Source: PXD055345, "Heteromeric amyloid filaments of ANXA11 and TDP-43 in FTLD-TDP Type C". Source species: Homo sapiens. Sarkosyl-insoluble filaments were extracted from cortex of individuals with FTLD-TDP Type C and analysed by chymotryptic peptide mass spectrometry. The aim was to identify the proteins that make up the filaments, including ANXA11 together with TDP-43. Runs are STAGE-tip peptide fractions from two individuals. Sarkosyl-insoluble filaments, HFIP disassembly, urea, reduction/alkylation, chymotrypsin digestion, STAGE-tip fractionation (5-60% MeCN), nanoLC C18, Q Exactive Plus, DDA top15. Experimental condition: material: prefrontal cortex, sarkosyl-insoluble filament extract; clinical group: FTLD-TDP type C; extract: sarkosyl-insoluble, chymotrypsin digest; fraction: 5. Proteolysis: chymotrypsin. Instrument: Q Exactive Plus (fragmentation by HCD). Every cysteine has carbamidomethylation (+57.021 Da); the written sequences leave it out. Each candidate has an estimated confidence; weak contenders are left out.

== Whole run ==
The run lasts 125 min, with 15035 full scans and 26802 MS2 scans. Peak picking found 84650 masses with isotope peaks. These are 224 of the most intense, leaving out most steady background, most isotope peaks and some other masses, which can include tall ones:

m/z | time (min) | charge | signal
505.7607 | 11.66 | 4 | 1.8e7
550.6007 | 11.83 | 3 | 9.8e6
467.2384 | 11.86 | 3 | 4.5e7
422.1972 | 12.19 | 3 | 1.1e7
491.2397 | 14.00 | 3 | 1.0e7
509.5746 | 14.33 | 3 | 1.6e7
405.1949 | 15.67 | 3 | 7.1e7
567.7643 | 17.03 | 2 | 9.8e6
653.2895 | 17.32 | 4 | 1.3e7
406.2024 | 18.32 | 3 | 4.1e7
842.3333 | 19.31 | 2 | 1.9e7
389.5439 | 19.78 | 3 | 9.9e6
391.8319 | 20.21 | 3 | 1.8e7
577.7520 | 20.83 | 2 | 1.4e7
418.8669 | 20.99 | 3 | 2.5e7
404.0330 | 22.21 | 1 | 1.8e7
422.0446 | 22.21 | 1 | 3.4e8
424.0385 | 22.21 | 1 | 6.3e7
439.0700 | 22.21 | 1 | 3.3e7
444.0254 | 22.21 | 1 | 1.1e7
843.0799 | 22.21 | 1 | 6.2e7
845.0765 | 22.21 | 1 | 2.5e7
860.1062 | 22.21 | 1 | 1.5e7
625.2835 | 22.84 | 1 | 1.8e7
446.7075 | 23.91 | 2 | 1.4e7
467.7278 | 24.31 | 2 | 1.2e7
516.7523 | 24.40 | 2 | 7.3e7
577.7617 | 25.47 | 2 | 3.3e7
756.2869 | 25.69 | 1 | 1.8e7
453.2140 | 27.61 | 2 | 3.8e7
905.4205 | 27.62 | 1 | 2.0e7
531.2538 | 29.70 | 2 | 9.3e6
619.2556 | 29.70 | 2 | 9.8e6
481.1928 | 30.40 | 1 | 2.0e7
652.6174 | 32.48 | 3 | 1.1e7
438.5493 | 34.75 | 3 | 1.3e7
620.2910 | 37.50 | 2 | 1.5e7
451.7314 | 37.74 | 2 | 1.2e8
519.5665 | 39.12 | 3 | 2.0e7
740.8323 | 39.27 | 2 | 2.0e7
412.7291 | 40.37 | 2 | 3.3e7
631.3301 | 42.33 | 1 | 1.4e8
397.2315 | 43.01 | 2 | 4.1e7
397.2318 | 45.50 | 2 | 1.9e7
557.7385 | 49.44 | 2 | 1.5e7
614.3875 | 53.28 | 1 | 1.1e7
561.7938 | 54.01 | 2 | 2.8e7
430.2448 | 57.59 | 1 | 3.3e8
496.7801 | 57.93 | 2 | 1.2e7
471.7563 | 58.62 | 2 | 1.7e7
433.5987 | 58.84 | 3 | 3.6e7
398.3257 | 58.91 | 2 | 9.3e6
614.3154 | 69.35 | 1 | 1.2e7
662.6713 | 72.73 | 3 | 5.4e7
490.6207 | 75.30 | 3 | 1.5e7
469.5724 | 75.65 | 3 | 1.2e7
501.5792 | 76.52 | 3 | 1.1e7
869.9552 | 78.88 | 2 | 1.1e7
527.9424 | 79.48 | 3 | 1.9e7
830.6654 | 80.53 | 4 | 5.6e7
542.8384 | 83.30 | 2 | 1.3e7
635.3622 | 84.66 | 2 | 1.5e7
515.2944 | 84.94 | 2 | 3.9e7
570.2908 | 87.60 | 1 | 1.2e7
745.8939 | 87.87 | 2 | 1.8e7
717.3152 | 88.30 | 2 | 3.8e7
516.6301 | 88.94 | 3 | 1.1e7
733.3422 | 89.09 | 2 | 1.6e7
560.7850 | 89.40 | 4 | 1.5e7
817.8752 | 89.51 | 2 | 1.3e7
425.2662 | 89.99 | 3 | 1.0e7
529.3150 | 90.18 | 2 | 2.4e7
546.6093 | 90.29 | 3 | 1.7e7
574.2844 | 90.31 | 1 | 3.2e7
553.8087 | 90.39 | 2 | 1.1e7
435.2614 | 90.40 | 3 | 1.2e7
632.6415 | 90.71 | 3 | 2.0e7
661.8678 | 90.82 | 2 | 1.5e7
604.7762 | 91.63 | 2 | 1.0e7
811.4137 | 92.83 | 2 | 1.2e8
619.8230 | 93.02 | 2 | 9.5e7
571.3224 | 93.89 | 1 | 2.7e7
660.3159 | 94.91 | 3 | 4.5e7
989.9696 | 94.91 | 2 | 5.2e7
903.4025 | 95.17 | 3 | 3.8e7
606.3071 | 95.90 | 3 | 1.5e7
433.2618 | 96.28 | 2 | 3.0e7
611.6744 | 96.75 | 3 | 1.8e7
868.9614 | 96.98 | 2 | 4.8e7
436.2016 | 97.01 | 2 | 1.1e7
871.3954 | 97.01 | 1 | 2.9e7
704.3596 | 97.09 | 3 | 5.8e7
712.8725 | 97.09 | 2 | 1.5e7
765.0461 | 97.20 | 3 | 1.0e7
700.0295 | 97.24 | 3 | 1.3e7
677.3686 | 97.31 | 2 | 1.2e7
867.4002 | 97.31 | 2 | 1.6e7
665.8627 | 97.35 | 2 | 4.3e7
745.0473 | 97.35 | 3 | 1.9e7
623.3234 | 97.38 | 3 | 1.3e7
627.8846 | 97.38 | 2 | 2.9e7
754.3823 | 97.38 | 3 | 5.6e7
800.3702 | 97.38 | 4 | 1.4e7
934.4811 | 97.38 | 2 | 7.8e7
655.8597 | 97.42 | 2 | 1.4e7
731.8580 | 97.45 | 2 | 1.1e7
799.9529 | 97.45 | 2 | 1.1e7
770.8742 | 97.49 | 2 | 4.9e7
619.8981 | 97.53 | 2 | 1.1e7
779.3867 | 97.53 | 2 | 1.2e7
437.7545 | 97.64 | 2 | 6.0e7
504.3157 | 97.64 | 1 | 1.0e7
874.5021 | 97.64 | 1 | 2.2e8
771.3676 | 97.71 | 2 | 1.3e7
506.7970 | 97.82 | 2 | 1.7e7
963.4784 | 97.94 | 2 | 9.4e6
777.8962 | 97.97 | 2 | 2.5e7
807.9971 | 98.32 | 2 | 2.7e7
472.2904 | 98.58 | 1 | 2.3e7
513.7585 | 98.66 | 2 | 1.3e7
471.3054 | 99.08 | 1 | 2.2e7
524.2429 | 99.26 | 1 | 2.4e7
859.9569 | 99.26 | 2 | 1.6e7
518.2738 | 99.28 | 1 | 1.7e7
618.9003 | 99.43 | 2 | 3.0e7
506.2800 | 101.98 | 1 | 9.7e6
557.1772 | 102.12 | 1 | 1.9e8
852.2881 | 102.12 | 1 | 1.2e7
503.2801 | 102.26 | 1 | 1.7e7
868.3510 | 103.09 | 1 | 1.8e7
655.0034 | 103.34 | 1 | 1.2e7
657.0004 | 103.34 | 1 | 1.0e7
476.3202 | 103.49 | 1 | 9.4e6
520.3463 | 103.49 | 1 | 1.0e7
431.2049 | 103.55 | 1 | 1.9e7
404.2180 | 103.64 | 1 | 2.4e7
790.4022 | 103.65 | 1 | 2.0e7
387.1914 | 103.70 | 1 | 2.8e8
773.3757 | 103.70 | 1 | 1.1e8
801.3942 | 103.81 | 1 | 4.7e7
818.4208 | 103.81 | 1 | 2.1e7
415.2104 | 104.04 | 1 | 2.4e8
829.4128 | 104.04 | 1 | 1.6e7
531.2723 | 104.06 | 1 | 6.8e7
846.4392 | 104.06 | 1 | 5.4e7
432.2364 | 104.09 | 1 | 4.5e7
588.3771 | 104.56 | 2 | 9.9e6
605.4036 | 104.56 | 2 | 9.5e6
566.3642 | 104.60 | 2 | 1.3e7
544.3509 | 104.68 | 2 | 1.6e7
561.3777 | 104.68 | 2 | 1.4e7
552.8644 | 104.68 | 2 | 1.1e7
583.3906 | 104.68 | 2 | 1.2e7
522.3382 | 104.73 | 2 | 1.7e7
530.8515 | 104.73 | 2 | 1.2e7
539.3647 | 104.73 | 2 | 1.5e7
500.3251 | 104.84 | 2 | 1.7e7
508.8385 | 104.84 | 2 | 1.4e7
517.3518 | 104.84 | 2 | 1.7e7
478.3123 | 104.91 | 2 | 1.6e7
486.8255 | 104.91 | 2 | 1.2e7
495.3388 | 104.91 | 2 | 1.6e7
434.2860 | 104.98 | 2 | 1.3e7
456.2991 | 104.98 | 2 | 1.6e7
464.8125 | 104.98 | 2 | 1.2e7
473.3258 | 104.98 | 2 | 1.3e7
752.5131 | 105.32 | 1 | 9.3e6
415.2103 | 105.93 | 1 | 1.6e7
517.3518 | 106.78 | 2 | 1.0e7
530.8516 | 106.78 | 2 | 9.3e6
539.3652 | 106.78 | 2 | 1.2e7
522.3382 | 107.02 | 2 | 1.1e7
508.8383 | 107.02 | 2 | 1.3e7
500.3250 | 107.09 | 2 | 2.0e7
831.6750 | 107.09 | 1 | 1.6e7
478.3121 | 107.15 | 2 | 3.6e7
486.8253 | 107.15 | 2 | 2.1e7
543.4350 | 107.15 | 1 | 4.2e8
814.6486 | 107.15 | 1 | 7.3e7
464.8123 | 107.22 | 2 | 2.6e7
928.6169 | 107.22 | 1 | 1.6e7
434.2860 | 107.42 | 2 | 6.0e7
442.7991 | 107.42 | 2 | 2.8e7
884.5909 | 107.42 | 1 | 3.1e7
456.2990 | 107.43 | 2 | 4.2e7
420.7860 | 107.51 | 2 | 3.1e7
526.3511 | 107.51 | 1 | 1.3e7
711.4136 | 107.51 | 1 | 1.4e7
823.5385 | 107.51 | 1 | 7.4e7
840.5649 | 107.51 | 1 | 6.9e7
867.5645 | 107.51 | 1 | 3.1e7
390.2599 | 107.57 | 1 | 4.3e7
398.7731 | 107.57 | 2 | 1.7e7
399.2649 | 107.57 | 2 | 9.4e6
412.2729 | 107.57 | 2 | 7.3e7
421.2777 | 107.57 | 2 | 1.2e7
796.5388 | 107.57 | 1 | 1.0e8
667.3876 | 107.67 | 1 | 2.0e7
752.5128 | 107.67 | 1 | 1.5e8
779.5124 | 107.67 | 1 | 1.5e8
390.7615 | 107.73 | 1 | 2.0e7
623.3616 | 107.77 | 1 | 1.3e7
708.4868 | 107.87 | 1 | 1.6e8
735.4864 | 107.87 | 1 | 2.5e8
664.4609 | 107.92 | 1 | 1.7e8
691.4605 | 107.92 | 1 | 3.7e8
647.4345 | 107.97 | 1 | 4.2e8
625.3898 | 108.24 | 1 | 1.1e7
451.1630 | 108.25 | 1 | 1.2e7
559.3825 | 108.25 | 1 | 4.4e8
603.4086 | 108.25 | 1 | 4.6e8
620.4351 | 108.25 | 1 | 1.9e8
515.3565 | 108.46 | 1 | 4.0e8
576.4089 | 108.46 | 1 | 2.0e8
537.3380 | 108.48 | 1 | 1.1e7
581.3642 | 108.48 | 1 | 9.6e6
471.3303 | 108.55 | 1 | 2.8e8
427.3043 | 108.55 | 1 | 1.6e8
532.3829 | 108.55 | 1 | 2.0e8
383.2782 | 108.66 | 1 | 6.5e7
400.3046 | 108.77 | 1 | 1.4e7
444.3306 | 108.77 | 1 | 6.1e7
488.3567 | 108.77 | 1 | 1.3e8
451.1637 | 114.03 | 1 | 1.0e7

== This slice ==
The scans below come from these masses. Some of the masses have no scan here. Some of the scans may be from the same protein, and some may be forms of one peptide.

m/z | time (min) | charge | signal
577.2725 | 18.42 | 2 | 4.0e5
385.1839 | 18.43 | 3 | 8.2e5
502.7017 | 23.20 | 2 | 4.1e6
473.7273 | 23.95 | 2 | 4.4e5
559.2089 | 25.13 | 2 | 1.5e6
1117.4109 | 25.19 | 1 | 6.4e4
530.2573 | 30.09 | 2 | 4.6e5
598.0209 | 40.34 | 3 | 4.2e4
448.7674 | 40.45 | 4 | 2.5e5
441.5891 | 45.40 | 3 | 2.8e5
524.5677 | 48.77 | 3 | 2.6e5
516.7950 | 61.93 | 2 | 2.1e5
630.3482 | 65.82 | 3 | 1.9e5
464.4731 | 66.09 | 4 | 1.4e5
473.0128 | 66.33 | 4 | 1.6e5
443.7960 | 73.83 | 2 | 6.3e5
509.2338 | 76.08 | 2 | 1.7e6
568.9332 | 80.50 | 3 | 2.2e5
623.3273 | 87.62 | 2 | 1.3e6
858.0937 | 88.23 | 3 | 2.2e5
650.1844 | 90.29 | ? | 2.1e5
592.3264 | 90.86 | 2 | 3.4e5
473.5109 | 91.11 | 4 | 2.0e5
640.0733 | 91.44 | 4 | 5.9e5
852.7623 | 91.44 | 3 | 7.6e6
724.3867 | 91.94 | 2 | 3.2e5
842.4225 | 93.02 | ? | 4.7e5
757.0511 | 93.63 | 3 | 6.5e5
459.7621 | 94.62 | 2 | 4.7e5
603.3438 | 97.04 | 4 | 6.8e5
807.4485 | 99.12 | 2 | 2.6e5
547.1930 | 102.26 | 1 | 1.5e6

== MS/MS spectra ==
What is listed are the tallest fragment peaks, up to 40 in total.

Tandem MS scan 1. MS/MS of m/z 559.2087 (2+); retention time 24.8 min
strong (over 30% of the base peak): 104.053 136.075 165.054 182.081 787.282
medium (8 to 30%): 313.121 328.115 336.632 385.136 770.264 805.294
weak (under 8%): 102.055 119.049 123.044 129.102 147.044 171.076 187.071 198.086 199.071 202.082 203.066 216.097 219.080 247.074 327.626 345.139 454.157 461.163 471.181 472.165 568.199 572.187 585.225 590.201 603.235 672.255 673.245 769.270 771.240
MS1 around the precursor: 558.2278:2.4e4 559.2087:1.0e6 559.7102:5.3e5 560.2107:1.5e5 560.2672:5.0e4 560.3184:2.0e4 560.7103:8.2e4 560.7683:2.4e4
Putative peptide: QSEGSNSDMY (99%)
Labelled peaks: y1 = 182.081, imm(Y) = 136.075, imm(M) = 104.053, b8-H2O = 787.282, b8 = 805.294, y2 = 313.121, b4-NH3 = 385.136, b3-NH3 = 328.115, int. SN = 202.082, b2-NH3 = 199.071, b7-NH3 = 673.245, b6-H2O = 585.225, int. DM-CO = 219.080, b5-NH3 = 472.165, imm(E) = 102.055, b3 = 345.139, b2 = 216.097, b5-H2O = 471.181, int. SD = 203.066, int. EG = 187.071, b6 = 603.235, b7-H2O = 672.255, int. DM = 247.074, b2-H2O = 198.086

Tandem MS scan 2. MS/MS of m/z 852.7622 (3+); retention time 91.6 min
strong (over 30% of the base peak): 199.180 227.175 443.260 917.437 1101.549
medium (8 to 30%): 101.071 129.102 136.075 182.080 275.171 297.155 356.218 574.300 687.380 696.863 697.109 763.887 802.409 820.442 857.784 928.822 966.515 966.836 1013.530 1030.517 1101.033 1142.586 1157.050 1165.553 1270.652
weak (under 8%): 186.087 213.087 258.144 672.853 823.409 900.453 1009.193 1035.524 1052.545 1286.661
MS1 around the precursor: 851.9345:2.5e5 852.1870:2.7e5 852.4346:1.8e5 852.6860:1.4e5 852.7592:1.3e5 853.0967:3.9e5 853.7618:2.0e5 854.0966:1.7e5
Putative peptide: LIEMEQRLEQGQAIDDLMPAQK (99%)
Labelled peaks: y4 = 443.260, a2 = 199.180, b2 = 227.175, y8 = 917.437, y10 = 1101.549, y20 2+ = 1165.553, y9 = 1030.517, b9 = 1142.586, b3 = 356.218, y5 = 574.300, int. PAQ = 297.155, y7 = 802.409, y19 2+ = 1101.033, y20-NH3 2+ = 1157.050, imm(Q) = 101.071, y2 = 275.171, y1-H2O = 129.102, b10 = 1270.652, y6 = 687.380, b13 2+ = 763.887, b8 = 1013.530, b7 = 900.453, y12 = 1286.661, y2-NH3 = 258.144, y18 2+ = 1035.524, int. QG = 186.087

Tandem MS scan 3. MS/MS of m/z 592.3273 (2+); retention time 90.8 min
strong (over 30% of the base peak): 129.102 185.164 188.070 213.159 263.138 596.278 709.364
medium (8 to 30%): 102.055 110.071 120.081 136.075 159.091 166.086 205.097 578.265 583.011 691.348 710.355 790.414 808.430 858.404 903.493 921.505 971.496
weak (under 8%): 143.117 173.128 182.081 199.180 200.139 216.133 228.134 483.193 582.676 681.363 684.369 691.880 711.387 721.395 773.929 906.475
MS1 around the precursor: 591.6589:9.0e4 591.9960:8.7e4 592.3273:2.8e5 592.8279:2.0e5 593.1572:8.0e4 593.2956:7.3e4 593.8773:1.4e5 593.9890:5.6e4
Putative peptide: VLIGSNHSLPF (99%)
Labelled peaks: y2 = 263.138, a2 = 185.164, b2 = 213.159, imm(F) = 120.081, imm(H) = 110.071, y9 = 971.496, b8 = 808.430, y8 = 858.404, y1 = 166.086, b9 = 921.505, b8-H2O = 790.414, b9-H2O = 903.493, b7 = 721.395

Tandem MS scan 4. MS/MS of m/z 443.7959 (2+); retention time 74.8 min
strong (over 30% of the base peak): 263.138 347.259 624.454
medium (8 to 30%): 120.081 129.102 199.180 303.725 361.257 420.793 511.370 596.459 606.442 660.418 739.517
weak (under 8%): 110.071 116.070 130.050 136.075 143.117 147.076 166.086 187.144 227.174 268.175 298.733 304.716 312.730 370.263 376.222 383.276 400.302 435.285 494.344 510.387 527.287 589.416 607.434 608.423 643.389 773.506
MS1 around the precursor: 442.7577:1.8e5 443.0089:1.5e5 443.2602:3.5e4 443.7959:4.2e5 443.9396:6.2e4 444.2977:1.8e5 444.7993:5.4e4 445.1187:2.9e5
Putative peptide: LIRKLPF (85%); or LLRKLPF (10%)
I/L variants: identical fragment masses.
Labelled peaks, taking the likeliest candidate: y2 = 263.138, b5 = 624.454, a5 = 596.459, b4 = 511.370, b5-H2O 2+ = 303.725, b6 2+ = 361.257, imm(F) = 120.081, b5-H2O = 606.442, a2 = 199.180, y5 = 660.418, b3 = 383.276, b5 2+ = 312.730, y6 = 773.506, y1 = 166.086, prec-NH3 2+ = 435.285, y5-NH3 = 643.389, y3 = 376.222, b2 = 227.174, b4-NH3 = 494.344

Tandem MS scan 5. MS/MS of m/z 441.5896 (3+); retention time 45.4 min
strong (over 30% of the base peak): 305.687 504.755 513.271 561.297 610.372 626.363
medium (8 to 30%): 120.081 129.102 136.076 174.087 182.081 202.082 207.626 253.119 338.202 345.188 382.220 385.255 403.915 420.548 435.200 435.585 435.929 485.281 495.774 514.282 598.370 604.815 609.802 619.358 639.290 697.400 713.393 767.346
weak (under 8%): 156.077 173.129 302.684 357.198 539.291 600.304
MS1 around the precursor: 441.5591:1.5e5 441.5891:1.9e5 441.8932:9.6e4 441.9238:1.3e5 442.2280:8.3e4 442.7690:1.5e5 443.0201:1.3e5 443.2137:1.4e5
Putative peptide: SRTPALSPQRPL (90%)
Labelled peaks: y5 = 610.372, y5 2+ = 305.687, b5 = 513.271, b6 = 626.363, y6 = 697.400, a6 = 598.370, b7 = 713.393, b3 = 345.188, a5 = 485.281, y3 = 385.255, prec-H2O 3+ = 435.585, int. PQR = 382.220, b10-NH3 2+ = 539.291, b7 2+ = 357.198

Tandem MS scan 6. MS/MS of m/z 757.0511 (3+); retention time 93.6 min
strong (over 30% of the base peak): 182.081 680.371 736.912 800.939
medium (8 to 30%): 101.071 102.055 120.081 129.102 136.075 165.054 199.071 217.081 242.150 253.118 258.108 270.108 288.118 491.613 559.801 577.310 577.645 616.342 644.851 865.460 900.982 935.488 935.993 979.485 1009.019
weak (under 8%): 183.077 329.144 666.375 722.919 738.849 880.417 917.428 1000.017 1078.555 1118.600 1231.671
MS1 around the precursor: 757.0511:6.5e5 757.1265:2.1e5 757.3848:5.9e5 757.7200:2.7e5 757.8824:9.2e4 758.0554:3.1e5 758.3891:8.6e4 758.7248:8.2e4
Putative peptide: KTDLRFQSAAIGALQEASEAY (99%)
Labelled peaks: b13 2+ = 680.371, b14 2+ = 736.912, y1 = 182.081, b15 2+ = 800.939, y2 = 253.118, imm(Y) = 136.075, b16 2+ = 865.460, imm(E) = 102.055, int. QE = 258.108, int. LQ = 242.150, int. TD = 217.081, b12 2+ = 644.851, b17 2+ = 900.982, int. EAS = 288.118, b18-NH3 2+ = 935.993, int. EAS-H2O = 270.108, b11 2+ = 616.342, int. TD-H2O = 199.071, imm(Q) = 101.071, b10 2+ = 559.801, b18-H2O 2+ = 935.488, imm(F) = 120.081, b19 2+ = 1009.019, int. QEA = 329.144, b10 = 1118.600, b11 = 1231.671, b19-H2O 2+ = 1000.017

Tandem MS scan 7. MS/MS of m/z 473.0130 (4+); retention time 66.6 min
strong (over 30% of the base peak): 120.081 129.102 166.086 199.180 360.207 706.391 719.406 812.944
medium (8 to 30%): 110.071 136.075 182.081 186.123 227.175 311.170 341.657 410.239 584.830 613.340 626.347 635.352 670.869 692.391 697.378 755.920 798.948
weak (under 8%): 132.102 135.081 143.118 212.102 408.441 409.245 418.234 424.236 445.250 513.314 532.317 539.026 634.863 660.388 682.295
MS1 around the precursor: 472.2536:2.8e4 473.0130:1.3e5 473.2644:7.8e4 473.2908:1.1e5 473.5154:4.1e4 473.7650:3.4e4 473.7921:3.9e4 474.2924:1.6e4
Putative peptide: RLQKRGTGGVDTAAVGGVF (90%)
Labelled peaks: imm(F) = 120.081, y1 = 166.086, b17 2+ = 812.944, b14 2+ = 706.391, b11 2+ = 584.830, b13 2+ = 670.869, b12-H2O 2+ = 626.347, b12 2+ = 635.352, b15 2+ = 755.920, b14-H2O 2+ = 697.378

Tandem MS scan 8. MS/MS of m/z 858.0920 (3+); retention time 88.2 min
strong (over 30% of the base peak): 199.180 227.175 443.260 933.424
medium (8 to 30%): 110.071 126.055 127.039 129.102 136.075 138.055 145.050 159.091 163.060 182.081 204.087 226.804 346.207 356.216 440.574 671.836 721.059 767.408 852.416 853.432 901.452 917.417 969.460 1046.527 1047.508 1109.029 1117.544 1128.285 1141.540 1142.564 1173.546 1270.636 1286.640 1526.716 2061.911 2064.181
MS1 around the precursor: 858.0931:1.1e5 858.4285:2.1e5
Compared with scan 2, the neutral mass is about 15.99 Da heavier. The peaks in common include scan 2's b2, b3, b9, b10 and y4. Shifted by that mass, divided by the ion's charge: scan 2's y8 to 933.424, y9 to 1046.527, y10 to 1117.544, y19 2+ to 1109.029, y20 2+ to 1173.546.
Putative peptide: LIEMEQRLEQGQAIDDLM[Oxidation]PAQK (90%)
Labelled peaks: a2 = 199.180, y4 = 443.260, b2 = 227.175, y8 = 933.424, y1-H2O = 129.102, y20 2+ = 1173.546, b3 = 356.216, b9 = 1142.564, y19 2+ = 1109.029, y10 = 1117.544, prec 2+ = 1286.640, y9 = 1046.527, b10 = 1270.636, prec-NH3 3+ = 852.416, y3 = 346.207

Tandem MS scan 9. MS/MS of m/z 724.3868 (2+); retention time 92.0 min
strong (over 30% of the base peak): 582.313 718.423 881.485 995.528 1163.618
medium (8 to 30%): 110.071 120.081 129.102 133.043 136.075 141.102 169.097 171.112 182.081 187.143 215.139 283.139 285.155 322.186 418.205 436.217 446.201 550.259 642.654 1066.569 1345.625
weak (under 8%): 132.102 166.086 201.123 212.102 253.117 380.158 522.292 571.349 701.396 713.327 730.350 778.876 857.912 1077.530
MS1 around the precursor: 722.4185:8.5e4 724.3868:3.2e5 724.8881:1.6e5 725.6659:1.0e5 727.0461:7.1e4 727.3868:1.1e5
Putative peptide: LGNPANYPVSIRF (99%)
Labelled peaks: y6 = 718.423, y8 = 995.528, y10 = 1163.618, y7 = 881.485, y10 2+ = 582.313, int. NPA = 283.139, b3 = 285.155, imm(F) = 120.081, imm(Y) = 136.075, int. PA = 169.097, y9 = 1066.569, b5-NH3 = 436.217, int. PA-CO = 141.102, b2 = 171.112, int. PANY = 446.201, y2 = 322.186, b6-NH3 = 550.259, int. NP = 212.102, y6-NH3 = 701.396, b7-NH3 = 713.327, b7 = 730.350, int. SI = 201.123, y1 = 166.086

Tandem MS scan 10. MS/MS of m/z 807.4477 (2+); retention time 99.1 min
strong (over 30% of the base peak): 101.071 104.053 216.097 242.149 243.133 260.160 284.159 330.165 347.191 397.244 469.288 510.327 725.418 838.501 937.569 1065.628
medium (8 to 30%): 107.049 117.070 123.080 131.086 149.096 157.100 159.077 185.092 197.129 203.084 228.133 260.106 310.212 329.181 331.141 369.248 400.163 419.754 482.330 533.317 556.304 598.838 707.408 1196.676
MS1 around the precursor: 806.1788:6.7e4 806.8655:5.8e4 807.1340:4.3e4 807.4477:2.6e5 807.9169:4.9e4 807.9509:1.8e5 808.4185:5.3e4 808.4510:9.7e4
Putative peptide: SPVLISQLVQMASQL (99%)
Labelled peaks: int. SQ = 216.097, b8 = 838.501, b4 = 397.244, b5 = 510.327, y2-H2O = 242.149, b10 = 1065.628, b9 = 937.569, y2-NH3 = 243.133, b3 = 284.159, imm(M) = 104.053, y3-NH3 = 330.165, y2 = 260.160, imm(Q) = 101.071, b7 = 725.418, y3 = 347.191, b7-H2O = 707.408, int. PV = 197.129, y3-H2O = 329.181, int. QMA = 331.141, b2 = 185.092, int. VQ = 228.133, int. QM = 260.106, b11 = 1196.676, int. MA = 203.084, int. PVL = 310.212, a5 = 482.330, a4 = 369.248, int. AS = 159.077

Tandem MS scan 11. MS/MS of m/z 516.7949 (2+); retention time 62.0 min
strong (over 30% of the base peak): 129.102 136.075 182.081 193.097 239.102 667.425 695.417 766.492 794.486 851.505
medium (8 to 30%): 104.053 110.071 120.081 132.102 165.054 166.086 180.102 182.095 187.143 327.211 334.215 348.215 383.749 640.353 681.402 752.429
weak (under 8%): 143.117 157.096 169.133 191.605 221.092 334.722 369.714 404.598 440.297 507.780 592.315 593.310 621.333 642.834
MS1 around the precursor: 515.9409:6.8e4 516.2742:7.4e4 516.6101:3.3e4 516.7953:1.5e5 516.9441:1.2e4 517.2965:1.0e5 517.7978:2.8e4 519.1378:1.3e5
Putative peptide: LGRIPSAVGY (99%)
Labelled peaks: y2 = 239.102, y1 = 182.081, b7 = 695.417, b8 = 794.486, a8 = 766.492, int. VG-CO = 129.102, imm(Y) = 136.075, b9 = 851.505, a7 = 667.425, b3 = 327.211, b7 2+ = 348.215, int. VG = 157.096, y2-H2O = 221.092, a2 = 143.117, b4 = 440.297

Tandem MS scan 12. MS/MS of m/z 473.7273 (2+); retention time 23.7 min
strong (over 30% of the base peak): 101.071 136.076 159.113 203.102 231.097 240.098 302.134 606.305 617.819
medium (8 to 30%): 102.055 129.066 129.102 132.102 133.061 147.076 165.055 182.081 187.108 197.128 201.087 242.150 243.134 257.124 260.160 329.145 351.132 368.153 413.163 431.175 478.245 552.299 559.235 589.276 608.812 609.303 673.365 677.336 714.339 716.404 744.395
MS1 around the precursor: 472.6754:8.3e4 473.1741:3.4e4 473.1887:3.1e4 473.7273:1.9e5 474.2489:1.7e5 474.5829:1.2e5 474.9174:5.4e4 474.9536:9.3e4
Putative peptide: TEAEQQQL (99%)
Labelled peaks: b2 = 231.097, imm(Q) = 101.071, a2 = 203.102, b3 = 302.134, y1 = 132.102, y2-NH3 = 243.134, imm(E) = 102.055, y2-H2O = 242.150, b4 = 431.175, b4-H2O = 413.163, int. AEQ = 329.145, b5 = 559.235, y2 = 260.160

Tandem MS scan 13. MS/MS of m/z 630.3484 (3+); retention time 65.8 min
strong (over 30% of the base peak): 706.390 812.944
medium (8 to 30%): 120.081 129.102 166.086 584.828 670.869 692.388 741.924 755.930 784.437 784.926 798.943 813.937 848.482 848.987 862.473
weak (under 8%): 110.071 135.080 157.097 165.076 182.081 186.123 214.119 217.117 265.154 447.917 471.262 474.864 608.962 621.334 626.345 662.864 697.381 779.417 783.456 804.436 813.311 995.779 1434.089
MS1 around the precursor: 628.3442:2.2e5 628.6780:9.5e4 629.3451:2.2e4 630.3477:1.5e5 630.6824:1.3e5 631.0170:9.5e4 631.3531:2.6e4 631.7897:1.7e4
The same neutral mass as scan 7, in a different charge state. Shared peaks include that scan's b11 2+, b13 2+, b14 2+, b15 2+, b17 2+ and y1.
Putative peptide: RLQKRGTGGVDTAAVGGVF (90%)
Labelled peaks: b17 2+ = 812.944, b14 2+ = 706.390, y1 = 166.086, imm(F) = 120.081, b13 2+ = 670.869, int. GV-CO = 129.102, b18 2+ = 862.473, b16 2+ = 784.437, b15 2+ = 755.930, b11 2+ = 584.828, int. GGV = 214.119, b17-NH3 2+ = 804.436, int. GV = 157.097, y2 = 265.154, b14-H2O 2+ = 697.381, b12-H2O 2+ = 626.345

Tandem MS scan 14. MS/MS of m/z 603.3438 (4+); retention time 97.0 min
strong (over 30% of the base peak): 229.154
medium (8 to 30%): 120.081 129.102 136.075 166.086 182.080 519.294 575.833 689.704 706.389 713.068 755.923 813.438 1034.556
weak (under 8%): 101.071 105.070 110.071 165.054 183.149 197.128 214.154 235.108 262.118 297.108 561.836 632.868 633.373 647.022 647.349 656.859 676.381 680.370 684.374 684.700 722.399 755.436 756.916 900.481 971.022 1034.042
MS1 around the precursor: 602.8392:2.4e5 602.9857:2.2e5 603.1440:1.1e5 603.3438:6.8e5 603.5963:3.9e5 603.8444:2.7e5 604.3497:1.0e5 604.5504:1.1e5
Putative peptide: ATKANRIPANLLDQFERQLPL isolated at M+2 (90%)
Labelled peaks: y2 = 229.154, imm(F) = 120.081, b10 2+ = 519.294, b11 2+ = 575.833, b18 3+ = 689.704, b18 2+ = 1034.042, imm(Q) = 101.071, b17 3+ = 647.022, y6 = 755.436

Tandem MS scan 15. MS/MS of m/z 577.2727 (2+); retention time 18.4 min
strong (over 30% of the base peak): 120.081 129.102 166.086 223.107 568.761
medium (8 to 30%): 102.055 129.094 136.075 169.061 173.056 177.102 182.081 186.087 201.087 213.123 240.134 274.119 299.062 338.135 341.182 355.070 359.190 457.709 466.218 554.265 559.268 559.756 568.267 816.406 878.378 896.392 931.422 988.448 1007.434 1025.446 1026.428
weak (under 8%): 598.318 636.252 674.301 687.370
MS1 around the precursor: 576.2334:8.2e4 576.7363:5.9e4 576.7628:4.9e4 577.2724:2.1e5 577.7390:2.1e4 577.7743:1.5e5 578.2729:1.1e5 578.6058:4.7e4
Putative peptide: KETKEAEDGF (99%)
Labelled peaks: y1 = 166.086, imm(F) = 120.081, y2 = 223.107, prec-NH3 2+ = 568.761, b8 2+ = 466.218, y9 = 1025.446, b2-H2O = 240.134, prec-H2O 2+ = 568.267, y8 = 896.392, b7 = 816.406, imm(E) = 102.055, b9 = 988.448, b8-NH3 2+ = 457.709, b8 = 931.422, b3 = 359.190, b3-H2O = 341.182, int. DG = 173.056, y3 = 338.135, y9-H2O = 1007.434, y8-H2O = 878.378, int. EA = 201.087, b5-H2O = 598.318, b6 = 687.370

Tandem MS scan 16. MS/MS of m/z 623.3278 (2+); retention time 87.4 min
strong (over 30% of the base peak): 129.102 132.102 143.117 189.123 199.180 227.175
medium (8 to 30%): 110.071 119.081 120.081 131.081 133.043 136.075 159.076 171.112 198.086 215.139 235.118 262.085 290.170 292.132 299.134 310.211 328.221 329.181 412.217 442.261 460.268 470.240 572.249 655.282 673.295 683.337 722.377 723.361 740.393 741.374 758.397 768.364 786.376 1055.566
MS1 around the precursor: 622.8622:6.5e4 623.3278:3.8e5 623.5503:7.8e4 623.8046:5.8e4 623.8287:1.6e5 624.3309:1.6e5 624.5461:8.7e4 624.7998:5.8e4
Putative peptide: ILTCPSNLGTGL (99%)
Labelled peaks: y2 = 189.123, y1 = 132.102, a2 = 199.180, b2 = 227.175, y8-H2O = 740.393, y4-H2O = 329.181, imm(C(cam)) = 133.043, int. PSN = 299.134, int. GT = 159.076, int. TC = 262.085, b7 = 786.376, y3 = 290.170, y8 = 758.397, int. PSNL = 412.217, b7-H2O = 768.364, y2-H2O = 171.112, b4-H2O = 470.240, int. GT-CO = 131.081, b3 = 328.221, y8-NH3 = 741.374, y5 = 460.268, y5-H2O = 442.261, b3-H2O = 310.211, int. LT = 215.139

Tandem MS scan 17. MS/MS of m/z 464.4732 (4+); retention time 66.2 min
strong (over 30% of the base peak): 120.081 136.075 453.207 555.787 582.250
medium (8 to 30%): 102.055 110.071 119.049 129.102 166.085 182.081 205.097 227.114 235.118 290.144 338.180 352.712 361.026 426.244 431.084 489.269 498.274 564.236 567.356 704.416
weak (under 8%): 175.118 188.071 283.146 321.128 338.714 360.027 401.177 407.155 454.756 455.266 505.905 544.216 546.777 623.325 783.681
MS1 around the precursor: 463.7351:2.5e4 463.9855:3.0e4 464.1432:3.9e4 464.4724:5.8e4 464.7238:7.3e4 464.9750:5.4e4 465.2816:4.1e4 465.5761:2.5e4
Putative peptide: SRPIIHFGSDYEDRY (99%)
Labelled peaks: imm(Y) = 136.075, b10 2+ = 555.787, y3 = 453.207, y4 = 582.250, imm(F) = 120.081, imm(H) = 110.071, b6 2+ = 352.712, b6 = 704.416, imm(E) = 102.055, b5 = 567.356, y4-H2O = 564.236, b9-H2O 2+ = 489.269, y2 = 338.180, b9 2+ = 498.274, b2-NH3 = 227.114, int. FG = 205.097, b7 2+ = 426.244, y1 = 182.081, b8 2+ = 454.756, b10-H2O 2+ = 546.777, int. FGSD = 407.155, int. EDR = 401.177

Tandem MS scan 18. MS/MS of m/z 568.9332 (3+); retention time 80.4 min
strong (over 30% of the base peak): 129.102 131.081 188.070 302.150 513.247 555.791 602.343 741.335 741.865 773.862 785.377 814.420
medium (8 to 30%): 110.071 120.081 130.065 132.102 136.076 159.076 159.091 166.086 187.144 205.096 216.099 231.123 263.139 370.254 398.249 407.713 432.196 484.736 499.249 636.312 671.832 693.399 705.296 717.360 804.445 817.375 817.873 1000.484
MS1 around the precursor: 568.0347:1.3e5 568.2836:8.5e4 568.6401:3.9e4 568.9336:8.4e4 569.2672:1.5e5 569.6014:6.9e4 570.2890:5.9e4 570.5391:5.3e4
Putative peptide: ASGM[Oxidation]ARDWPDARGIW (99%)
Labelled peaks: y13 2+ = 773.862, y13-CH4SO 2+ = 741.865, y7 = 814.420, a2 = 131.081, y5 = 602.343, y14-CH4SO 2+ = 785.377, y14 2+ 13C = 817.873, y7 2+ = 407.713, y14 2+ = 817.375, imm(W) = 159.091, y6 = 717.360, b2 = 159.076, y1 = 205.096, y11 2+ = 671.832, y10 2+ = 636.312, b7 = 705.296, y8 = 1000.484, int. ARGI = 398.249, b3 = 216.099

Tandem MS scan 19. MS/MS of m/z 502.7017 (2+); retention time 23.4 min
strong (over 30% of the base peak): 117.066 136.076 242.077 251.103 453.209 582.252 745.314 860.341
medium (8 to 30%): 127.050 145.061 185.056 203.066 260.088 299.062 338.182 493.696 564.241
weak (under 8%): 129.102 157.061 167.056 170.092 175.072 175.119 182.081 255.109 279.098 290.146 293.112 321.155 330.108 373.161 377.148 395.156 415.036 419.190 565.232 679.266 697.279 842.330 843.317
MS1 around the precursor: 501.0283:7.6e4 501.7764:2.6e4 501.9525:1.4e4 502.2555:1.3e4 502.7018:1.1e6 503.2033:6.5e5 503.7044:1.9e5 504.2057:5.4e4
Against scan 17, this peptide measures about 850.47 Da lighter. Recurring here: that scan's y1, y2, y3 and y4.
Putative peptide: GSDYEDRY (99%)
Labelled peaks: y4 = 582.252, y5 = 745.314, y6 = 860.341, imm(Y) = 136.076, y3 = 453.209, int. DY-CO = 251.103, b3-H2O = 242.077, a2 = 117.066, b2 = 145.061, y2 = 338.182, b2-H2O = 127.050, b3 = 260.088, y4-H2O = 564.241, int. SD = 203.066, int. SD-H2O = 185.056, prec-H2O 2+ = 493.696, y5 2+ = 373.161, y6-H2O = 842.330, int. SD-CO = 175.072, int. DY = 279.098, y1 = 182.081, y6-NH3 = 843.317, int. YE = 293.112, y2-NH3 = 321.155

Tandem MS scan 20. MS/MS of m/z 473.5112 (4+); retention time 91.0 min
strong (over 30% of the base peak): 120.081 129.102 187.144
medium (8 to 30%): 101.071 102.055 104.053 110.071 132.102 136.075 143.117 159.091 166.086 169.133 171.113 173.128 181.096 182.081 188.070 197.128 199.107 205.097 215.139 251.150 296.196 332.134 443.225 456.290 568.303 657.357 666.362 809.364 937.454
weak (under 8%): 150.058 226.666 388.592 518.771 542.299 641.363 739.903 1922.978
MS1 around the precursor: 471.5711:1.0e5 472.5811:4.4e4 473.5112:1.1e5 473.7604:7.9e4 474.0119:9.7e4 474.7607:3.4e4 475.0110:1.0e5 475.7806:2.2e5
Putative peptide: TLPTFPVVVKIGHAHSGM (99%)
Labelled peaks: a2 = 187.144, imm(F) = 120.081, y13 2+ = 666.362, int. PT-H2O = 181.096, imm(H) = 110.071, b2-H2O = 197.128, int. IG = 171.113, b2 = 215.139, y8 = 809.364, int. PVV = 296.196, y9 = 937.454, int. IG-CO = 143.117, y11 2+ = 568.303, int. PT = 199.107, b6 = 657.357, imm(M) = 104.053, int. PTFP = 443.225, y1 = 150.058, b5-H2O = 542.299, y14 2+ = 739.903, y10 2+ = 518.771, int. PTFPVV = 641.363

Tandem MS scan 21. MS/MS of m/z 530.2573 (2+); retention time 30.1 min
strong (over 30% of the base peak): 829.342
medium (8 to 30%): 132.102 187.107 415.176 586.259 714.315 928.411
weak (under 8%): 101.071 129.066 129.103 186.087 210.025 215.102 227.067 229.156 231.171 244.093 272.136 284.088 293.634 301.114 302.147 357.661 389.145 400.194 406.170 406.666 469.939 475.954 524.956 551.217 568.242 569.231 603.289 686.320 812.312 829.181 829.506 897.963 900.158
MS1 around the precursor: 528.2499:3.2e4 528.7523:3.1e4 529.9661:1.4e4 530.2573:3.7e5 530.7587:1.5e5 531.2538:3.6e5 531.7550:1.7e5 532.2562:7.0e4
Putative peptide: RDQEGQDVL (99%)
Labelled peaks: b7 = 829.342, y1 = 132.102, b6 = 714.315, b5 = 586.259, int. DV-CO = 187.107, b8 = 928.411, b7 2+ = 415.176, b3 = 400.194, int. GQD = 301.114, y2 = 231.171, b7-H2O 2+ = 406.170, b7-NH3 = 812.312, b5 2+ = 293.634, int. DQ = 244.093, b6 2+ = 357.661, imm(Q) = 101.071, b2 = 272.136, a6 = 686.320, b7-NH3 2+ = 406.666, int. GQ = 186.087, int. DV = 215.102, b5-H2O = 568.242, b5-NH3 = 569.231

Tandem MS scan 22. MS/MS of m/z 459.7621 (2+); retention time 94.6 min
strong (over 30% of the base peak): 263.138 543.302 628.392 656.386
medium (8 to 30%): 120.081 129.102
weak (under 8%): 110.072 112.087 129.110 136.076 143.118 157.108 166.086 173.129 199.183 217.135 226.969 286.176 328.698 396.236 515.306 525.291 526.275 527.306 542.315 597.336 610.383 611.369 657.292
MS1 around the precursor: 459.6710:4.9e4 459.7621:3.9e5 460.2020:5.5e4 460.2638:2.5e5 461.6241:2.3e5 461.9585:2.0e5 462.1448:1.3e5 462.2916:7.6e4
Putative peptide: RPAAFLPF (99%)
Labelled peaks: y2 = 263.138, b6 = 656.386, a6 = 628.392, b5 = 543.302, imm(F) = 120.081, y1 = 166.086, a5 = 515.306, b4 = 396.236, b5-H2O = 525.291, b6 2+ = 328.698, b5-NH3 = 526.275, int. PAAFLP = 597.336, imm(R-NH3) = 112.087

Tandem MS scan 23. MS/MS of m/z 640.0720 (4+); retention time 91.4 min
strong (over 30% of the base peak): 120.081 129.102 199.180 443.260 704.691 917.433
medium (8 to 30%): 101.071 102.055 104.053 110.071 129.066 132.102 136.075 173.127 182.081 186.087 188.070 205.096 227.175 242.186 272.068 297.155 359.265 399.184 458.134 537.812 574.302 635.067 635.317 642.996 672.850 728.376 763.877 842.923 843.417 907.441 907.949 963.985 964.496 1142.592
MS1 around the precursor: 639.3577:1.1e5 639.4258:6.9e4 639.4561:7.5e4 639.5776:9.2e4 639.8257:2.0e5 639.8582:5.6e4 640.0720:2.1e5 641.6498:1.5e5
Putative peptide: LIEMEQRLEQGQAIDDLMPAQK isolated at M+1 (80%); or anything else (20%)
Labelled peaks: y1-H2O = 129.102, y4 = 443.260, a2 = 199.180, y8 = 917.433, prec-H2O 4+ = 635.317, y5 = 574.302, b2 = 227.175, imm(Q) = 101.071, imm(E) = 102.055, b9 = 1142.592, int. PAQ = 297.155, b12 2+ = 728.376, b13 2+ = 763.877, imm(M) = 104.053

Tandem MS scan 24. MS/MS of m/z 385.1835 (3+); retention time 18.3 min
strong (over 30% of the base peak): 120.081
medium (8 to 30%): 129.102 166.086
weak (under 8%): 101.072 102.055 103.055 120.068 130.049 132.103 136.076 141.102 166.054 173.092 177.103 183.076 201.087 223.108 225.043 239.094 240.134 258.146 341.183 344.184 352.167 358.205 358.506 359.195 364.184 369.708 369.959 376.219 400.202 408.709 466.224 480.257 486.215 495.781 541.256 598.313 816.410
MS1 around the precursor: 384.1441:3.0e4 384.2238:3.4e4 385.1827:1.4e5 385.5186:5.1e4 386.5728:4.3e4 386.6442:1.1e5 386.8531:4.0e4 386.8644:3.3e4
Same neutral mass as scan 15, in a different charge state and at about the same time. Shared peaks include scan 15's b3, b7, b8 2+, y1 and y2.
Putative peptide: KETKEAEDGF (99%)
Labelled peaks: imm(F) = 120.081, y1 = 166.086, imm(E) = 102.055, b7 = 816.410, b7 2+ = 408.709, b2-H2O = 240.134, y2 = 223.108, int. EA = 201.087, int. EA-CO = 173.092, b2 = 258.146, b8 2+ = 466.224, b6 2+ = 344.184, b3 = 359.195, b9-NH3 2+ = 486.215, int. EA-H2O = 183.076, b3-H2O = 341.183, b7-NH3 2+ = 400.202, b5-H2O = 598.313

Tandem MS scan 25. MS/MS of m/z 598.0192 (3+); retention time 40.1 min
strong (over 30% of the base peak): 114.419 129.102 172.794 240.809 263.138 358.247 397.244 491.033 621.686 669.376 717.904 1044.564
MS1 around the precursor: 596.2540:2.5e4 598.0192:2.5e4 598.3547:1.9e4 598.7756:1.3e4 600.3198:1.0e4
Putative peptide: KKTPPPVPPRTTTKPF (90%)
Labelled peaks: b2 2+ = 129.102, y2 = 263.138, y12 2+ = 669.376, y9 = 1044.564, y13 2+ = 717.904, b3 = 358.247

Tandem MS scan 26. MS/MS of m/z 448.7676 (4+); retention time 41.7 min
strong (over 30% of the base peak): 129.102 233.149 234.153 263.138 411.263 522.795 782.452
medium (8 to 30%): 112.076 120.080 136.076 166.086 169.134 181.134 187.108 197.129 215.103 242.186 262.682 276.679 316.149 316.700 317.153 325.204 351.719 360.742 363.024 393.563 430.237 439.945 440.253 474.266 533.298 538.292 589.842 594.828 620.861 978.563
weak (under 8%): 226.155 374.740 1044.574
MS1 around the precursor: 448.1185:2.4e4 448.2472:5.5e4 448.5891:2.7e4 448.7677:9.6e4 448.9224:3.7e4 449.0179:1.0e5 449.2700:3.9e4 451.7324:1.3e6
Same neutral mass as scan 25, in a different charge state, but 2 min later. Shared peaks include scan 25's b2 2+, y2 and y9.
Putative peptide: KKTPPPVPPRTTTKPF (90%)
Labelled peaks: y9 2+ = 522.795, y2 = 263.138, b2 2+ = 129.102, y1 = 166.086, b6 2+ = 325.204, b5 2+ = 276.679, imm(F) = 120.080, int. PV-CO = 169.134, y11 2+ = 620.861, y8 2+ = 474.266, int. PV = 197.129, y9 = 1044.574, int. KP = 226.155, b7 2+ = 374.740

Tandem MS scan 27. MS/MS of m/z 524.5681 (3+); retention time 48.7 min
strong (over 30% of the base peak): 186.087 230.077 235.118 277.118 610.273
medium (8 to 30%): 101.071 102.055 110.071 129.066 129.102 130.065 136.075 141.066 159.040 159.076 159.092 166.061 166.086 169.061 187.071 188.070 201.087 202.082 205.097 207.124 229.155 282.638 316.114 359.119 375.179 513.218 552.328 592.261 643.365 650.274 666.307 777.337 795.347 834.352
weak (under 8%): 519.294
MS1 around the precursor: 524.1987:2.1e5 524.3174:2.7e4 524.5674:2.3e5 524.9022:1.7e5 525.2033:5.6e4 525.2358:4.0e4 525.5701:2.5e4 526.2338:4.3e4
Putative peptide: GQPHGGGWGQPHGGGW (90%)
Labelled peaks: y6 = 610.273, b2 = 186.087, int. PHGGGW = 592.261, b2-NH3 = 169.061, imm(W) = 159.092, imm(H) = 110.071, imm(Q) = 101.071, y5 = 513.218, y8 = 795.347, b8 = 777.337, y1 = 205.097, b9 = 834.352

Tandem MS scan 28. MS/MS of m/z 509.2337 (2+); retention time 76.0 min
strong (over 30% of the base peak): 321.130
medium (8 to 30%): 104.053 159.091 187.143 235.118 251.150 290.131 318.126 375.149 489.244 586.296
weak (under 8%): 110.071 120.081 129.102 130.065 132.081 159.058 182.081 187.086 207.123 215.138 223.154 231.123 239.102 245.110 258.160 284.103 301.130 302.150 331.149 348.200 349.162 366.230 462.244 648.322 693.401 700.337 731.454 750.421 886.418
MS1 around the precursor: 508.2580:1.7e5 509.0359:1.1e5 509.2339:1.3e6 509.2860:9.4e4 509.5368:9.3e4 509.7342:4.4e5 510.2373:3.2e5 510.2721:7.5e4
Putative peptide: MWNPHLGY (99%)
Labelled peaks: a2 = 290.131, y4 = 489.244, imm(M) = 104.053, y5 = 586.296, imm(W) = 159.091, b2 = 318.126, imm(H) = 110.071, y7 = 886.418, y1 = 182.081, y6 = 700.337, int. NPH = 349.162, int. PHL = 348.200, int. NPHL = 462.244, y2 = 239.102

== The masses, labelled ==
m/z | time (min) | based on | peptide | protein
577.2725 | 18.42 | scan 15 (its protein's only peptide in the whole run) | KETKEAEDGF | PACSIN1 (or a close relative) (rests on one peptide)
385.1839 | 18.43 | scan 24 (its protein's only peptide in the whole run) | KETKEAEDGF | PACSIN1 (or a close relative) (rests on one peptide)
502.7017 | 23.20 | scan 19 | GSDYEDRY | PRNP
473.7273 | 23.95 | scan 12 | TEAEQQQL | CKB (or a close relative)
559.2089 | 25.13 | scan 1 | QSEGSNSDMY | GLUL
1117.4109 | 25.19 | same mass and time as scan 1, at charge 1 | QSEGSNSDMY | GLUL
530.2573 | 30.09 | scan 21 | RDQEGQDVL | ATP5F1B
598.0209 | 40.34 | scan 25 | KKTPPPVPPRTTTKPF | DLGAP1
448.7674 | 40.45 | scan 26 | KKTPPPVPPRTTTKPF | DLGAP1
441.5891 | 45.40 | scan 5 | SRTPALSPQRPL | SYN2
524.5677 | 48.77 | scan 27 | GQPHGGGWGQPHGGGW | PRNP
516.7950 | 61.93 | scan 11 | LGRIPSAVGY | ATP5F1B
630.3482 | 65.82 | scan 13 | RLQKRGTGGVDTAAVGGVF | CKB
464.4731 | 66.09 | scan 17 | SRPIIHFGSDYEDRY | PRNP
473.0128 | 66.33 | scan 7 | RLQKRGTGGVDTAAVGGVF | CKB
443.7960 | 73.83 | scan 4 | LIRKLPF | H3-3A (or a close relative)
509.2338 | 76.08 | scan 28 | MWNPHLGY | CKB
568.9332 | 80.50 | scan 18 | ASGM[Oxidation]ARDWPDARGIW | CKB (or a close relative)
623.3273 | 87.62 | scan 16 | ILTCPSNLGTGL | CKB (or a close relative)
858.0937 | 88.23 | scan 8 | LIEMEQRLEQGQAIDDLM[Oxidation]PAQK | CKB
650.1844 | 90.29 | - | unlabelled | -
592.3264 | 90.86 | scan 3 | VLIGSNHSLPF | SEC16A
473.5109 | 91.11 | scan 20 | TLPTFPVVVKIGHAHSGM | SYN2
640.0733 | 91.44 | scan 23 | LIEMEQRLEQGQAIDDLMPAQK isolated at M+1 (uncertain) | CKB, if the peptide is right
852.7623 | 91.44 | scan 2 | LIEMEQRLEQGQAIDDLMPAQK | CKB
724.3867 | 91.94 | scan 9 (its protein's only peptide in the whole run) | LGNPANYPVSIRF | TRAPPC4 (rests on one peptide)
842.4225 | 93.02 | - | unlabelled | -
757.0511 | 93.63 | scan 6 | KTDLRFQSAAIGALQEASEAY | H3-3A
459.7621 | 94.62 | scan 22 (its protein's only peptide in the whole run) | RPAAFLPF | SFXN4 (rests on one peptide)
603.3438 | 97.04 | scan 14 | ATKANRIPANLLDQFERQLPL isolated at M+2 | DLGAP1
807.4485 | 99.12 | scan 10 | SPVLISQLVQMASQL | SEC16A
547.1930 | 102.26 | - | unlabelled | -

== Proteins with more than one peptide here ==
- Scans 2, 7, 8, 12, 13, 16, 18 and 28: 6 peptides of Creatine kinase B-type (CKB, P12277). These scans cover residues 180-187, 204-218, 272-291, 316-334 and 360-381 of its 381 residues. 3 of the peptides could also come from a close relative. Scan 23 may belong here too.
- Scans 3 and 10: 2 peptides of Protein transport protein Sec16A (SEC16A, O15027). These scans cover residues 1761-1771 and 1841-1855 of its 2357 residues.
- Scans 4 and 6: 2 peptides of Histone H3.3 (H3-3A, P84243). These scans cover residues 62-68 and 80-100 of its 136 residues. 1 of the peptides could also come from a close relative.
- Scans 5 and 20: 2 peptides of Synapsin-2 (SYN2, Q92777). These scans cover residues 260-277 and 419-430 of its 582 residues.
- Scans 11 and 21: 2 peptides of ATP synthase F(1) complex subunit beta, mitochondrial (ATP5F1B, P06576). These scans cover residues 294-302 and 322-331 of its 529 residues.
- Scans 14, 25 and 26: 2 peptides of Disks large-associated protein 1 (DLGAP1, O14490). These scans cover residues 93-113 and 539-554 of its 977 residues.
- Scans 17, 19 and 27: 3 peptides of Major prion protein (PRNP, P04156). These scans cover residues 58-73 and 135-149 of its 253 residues.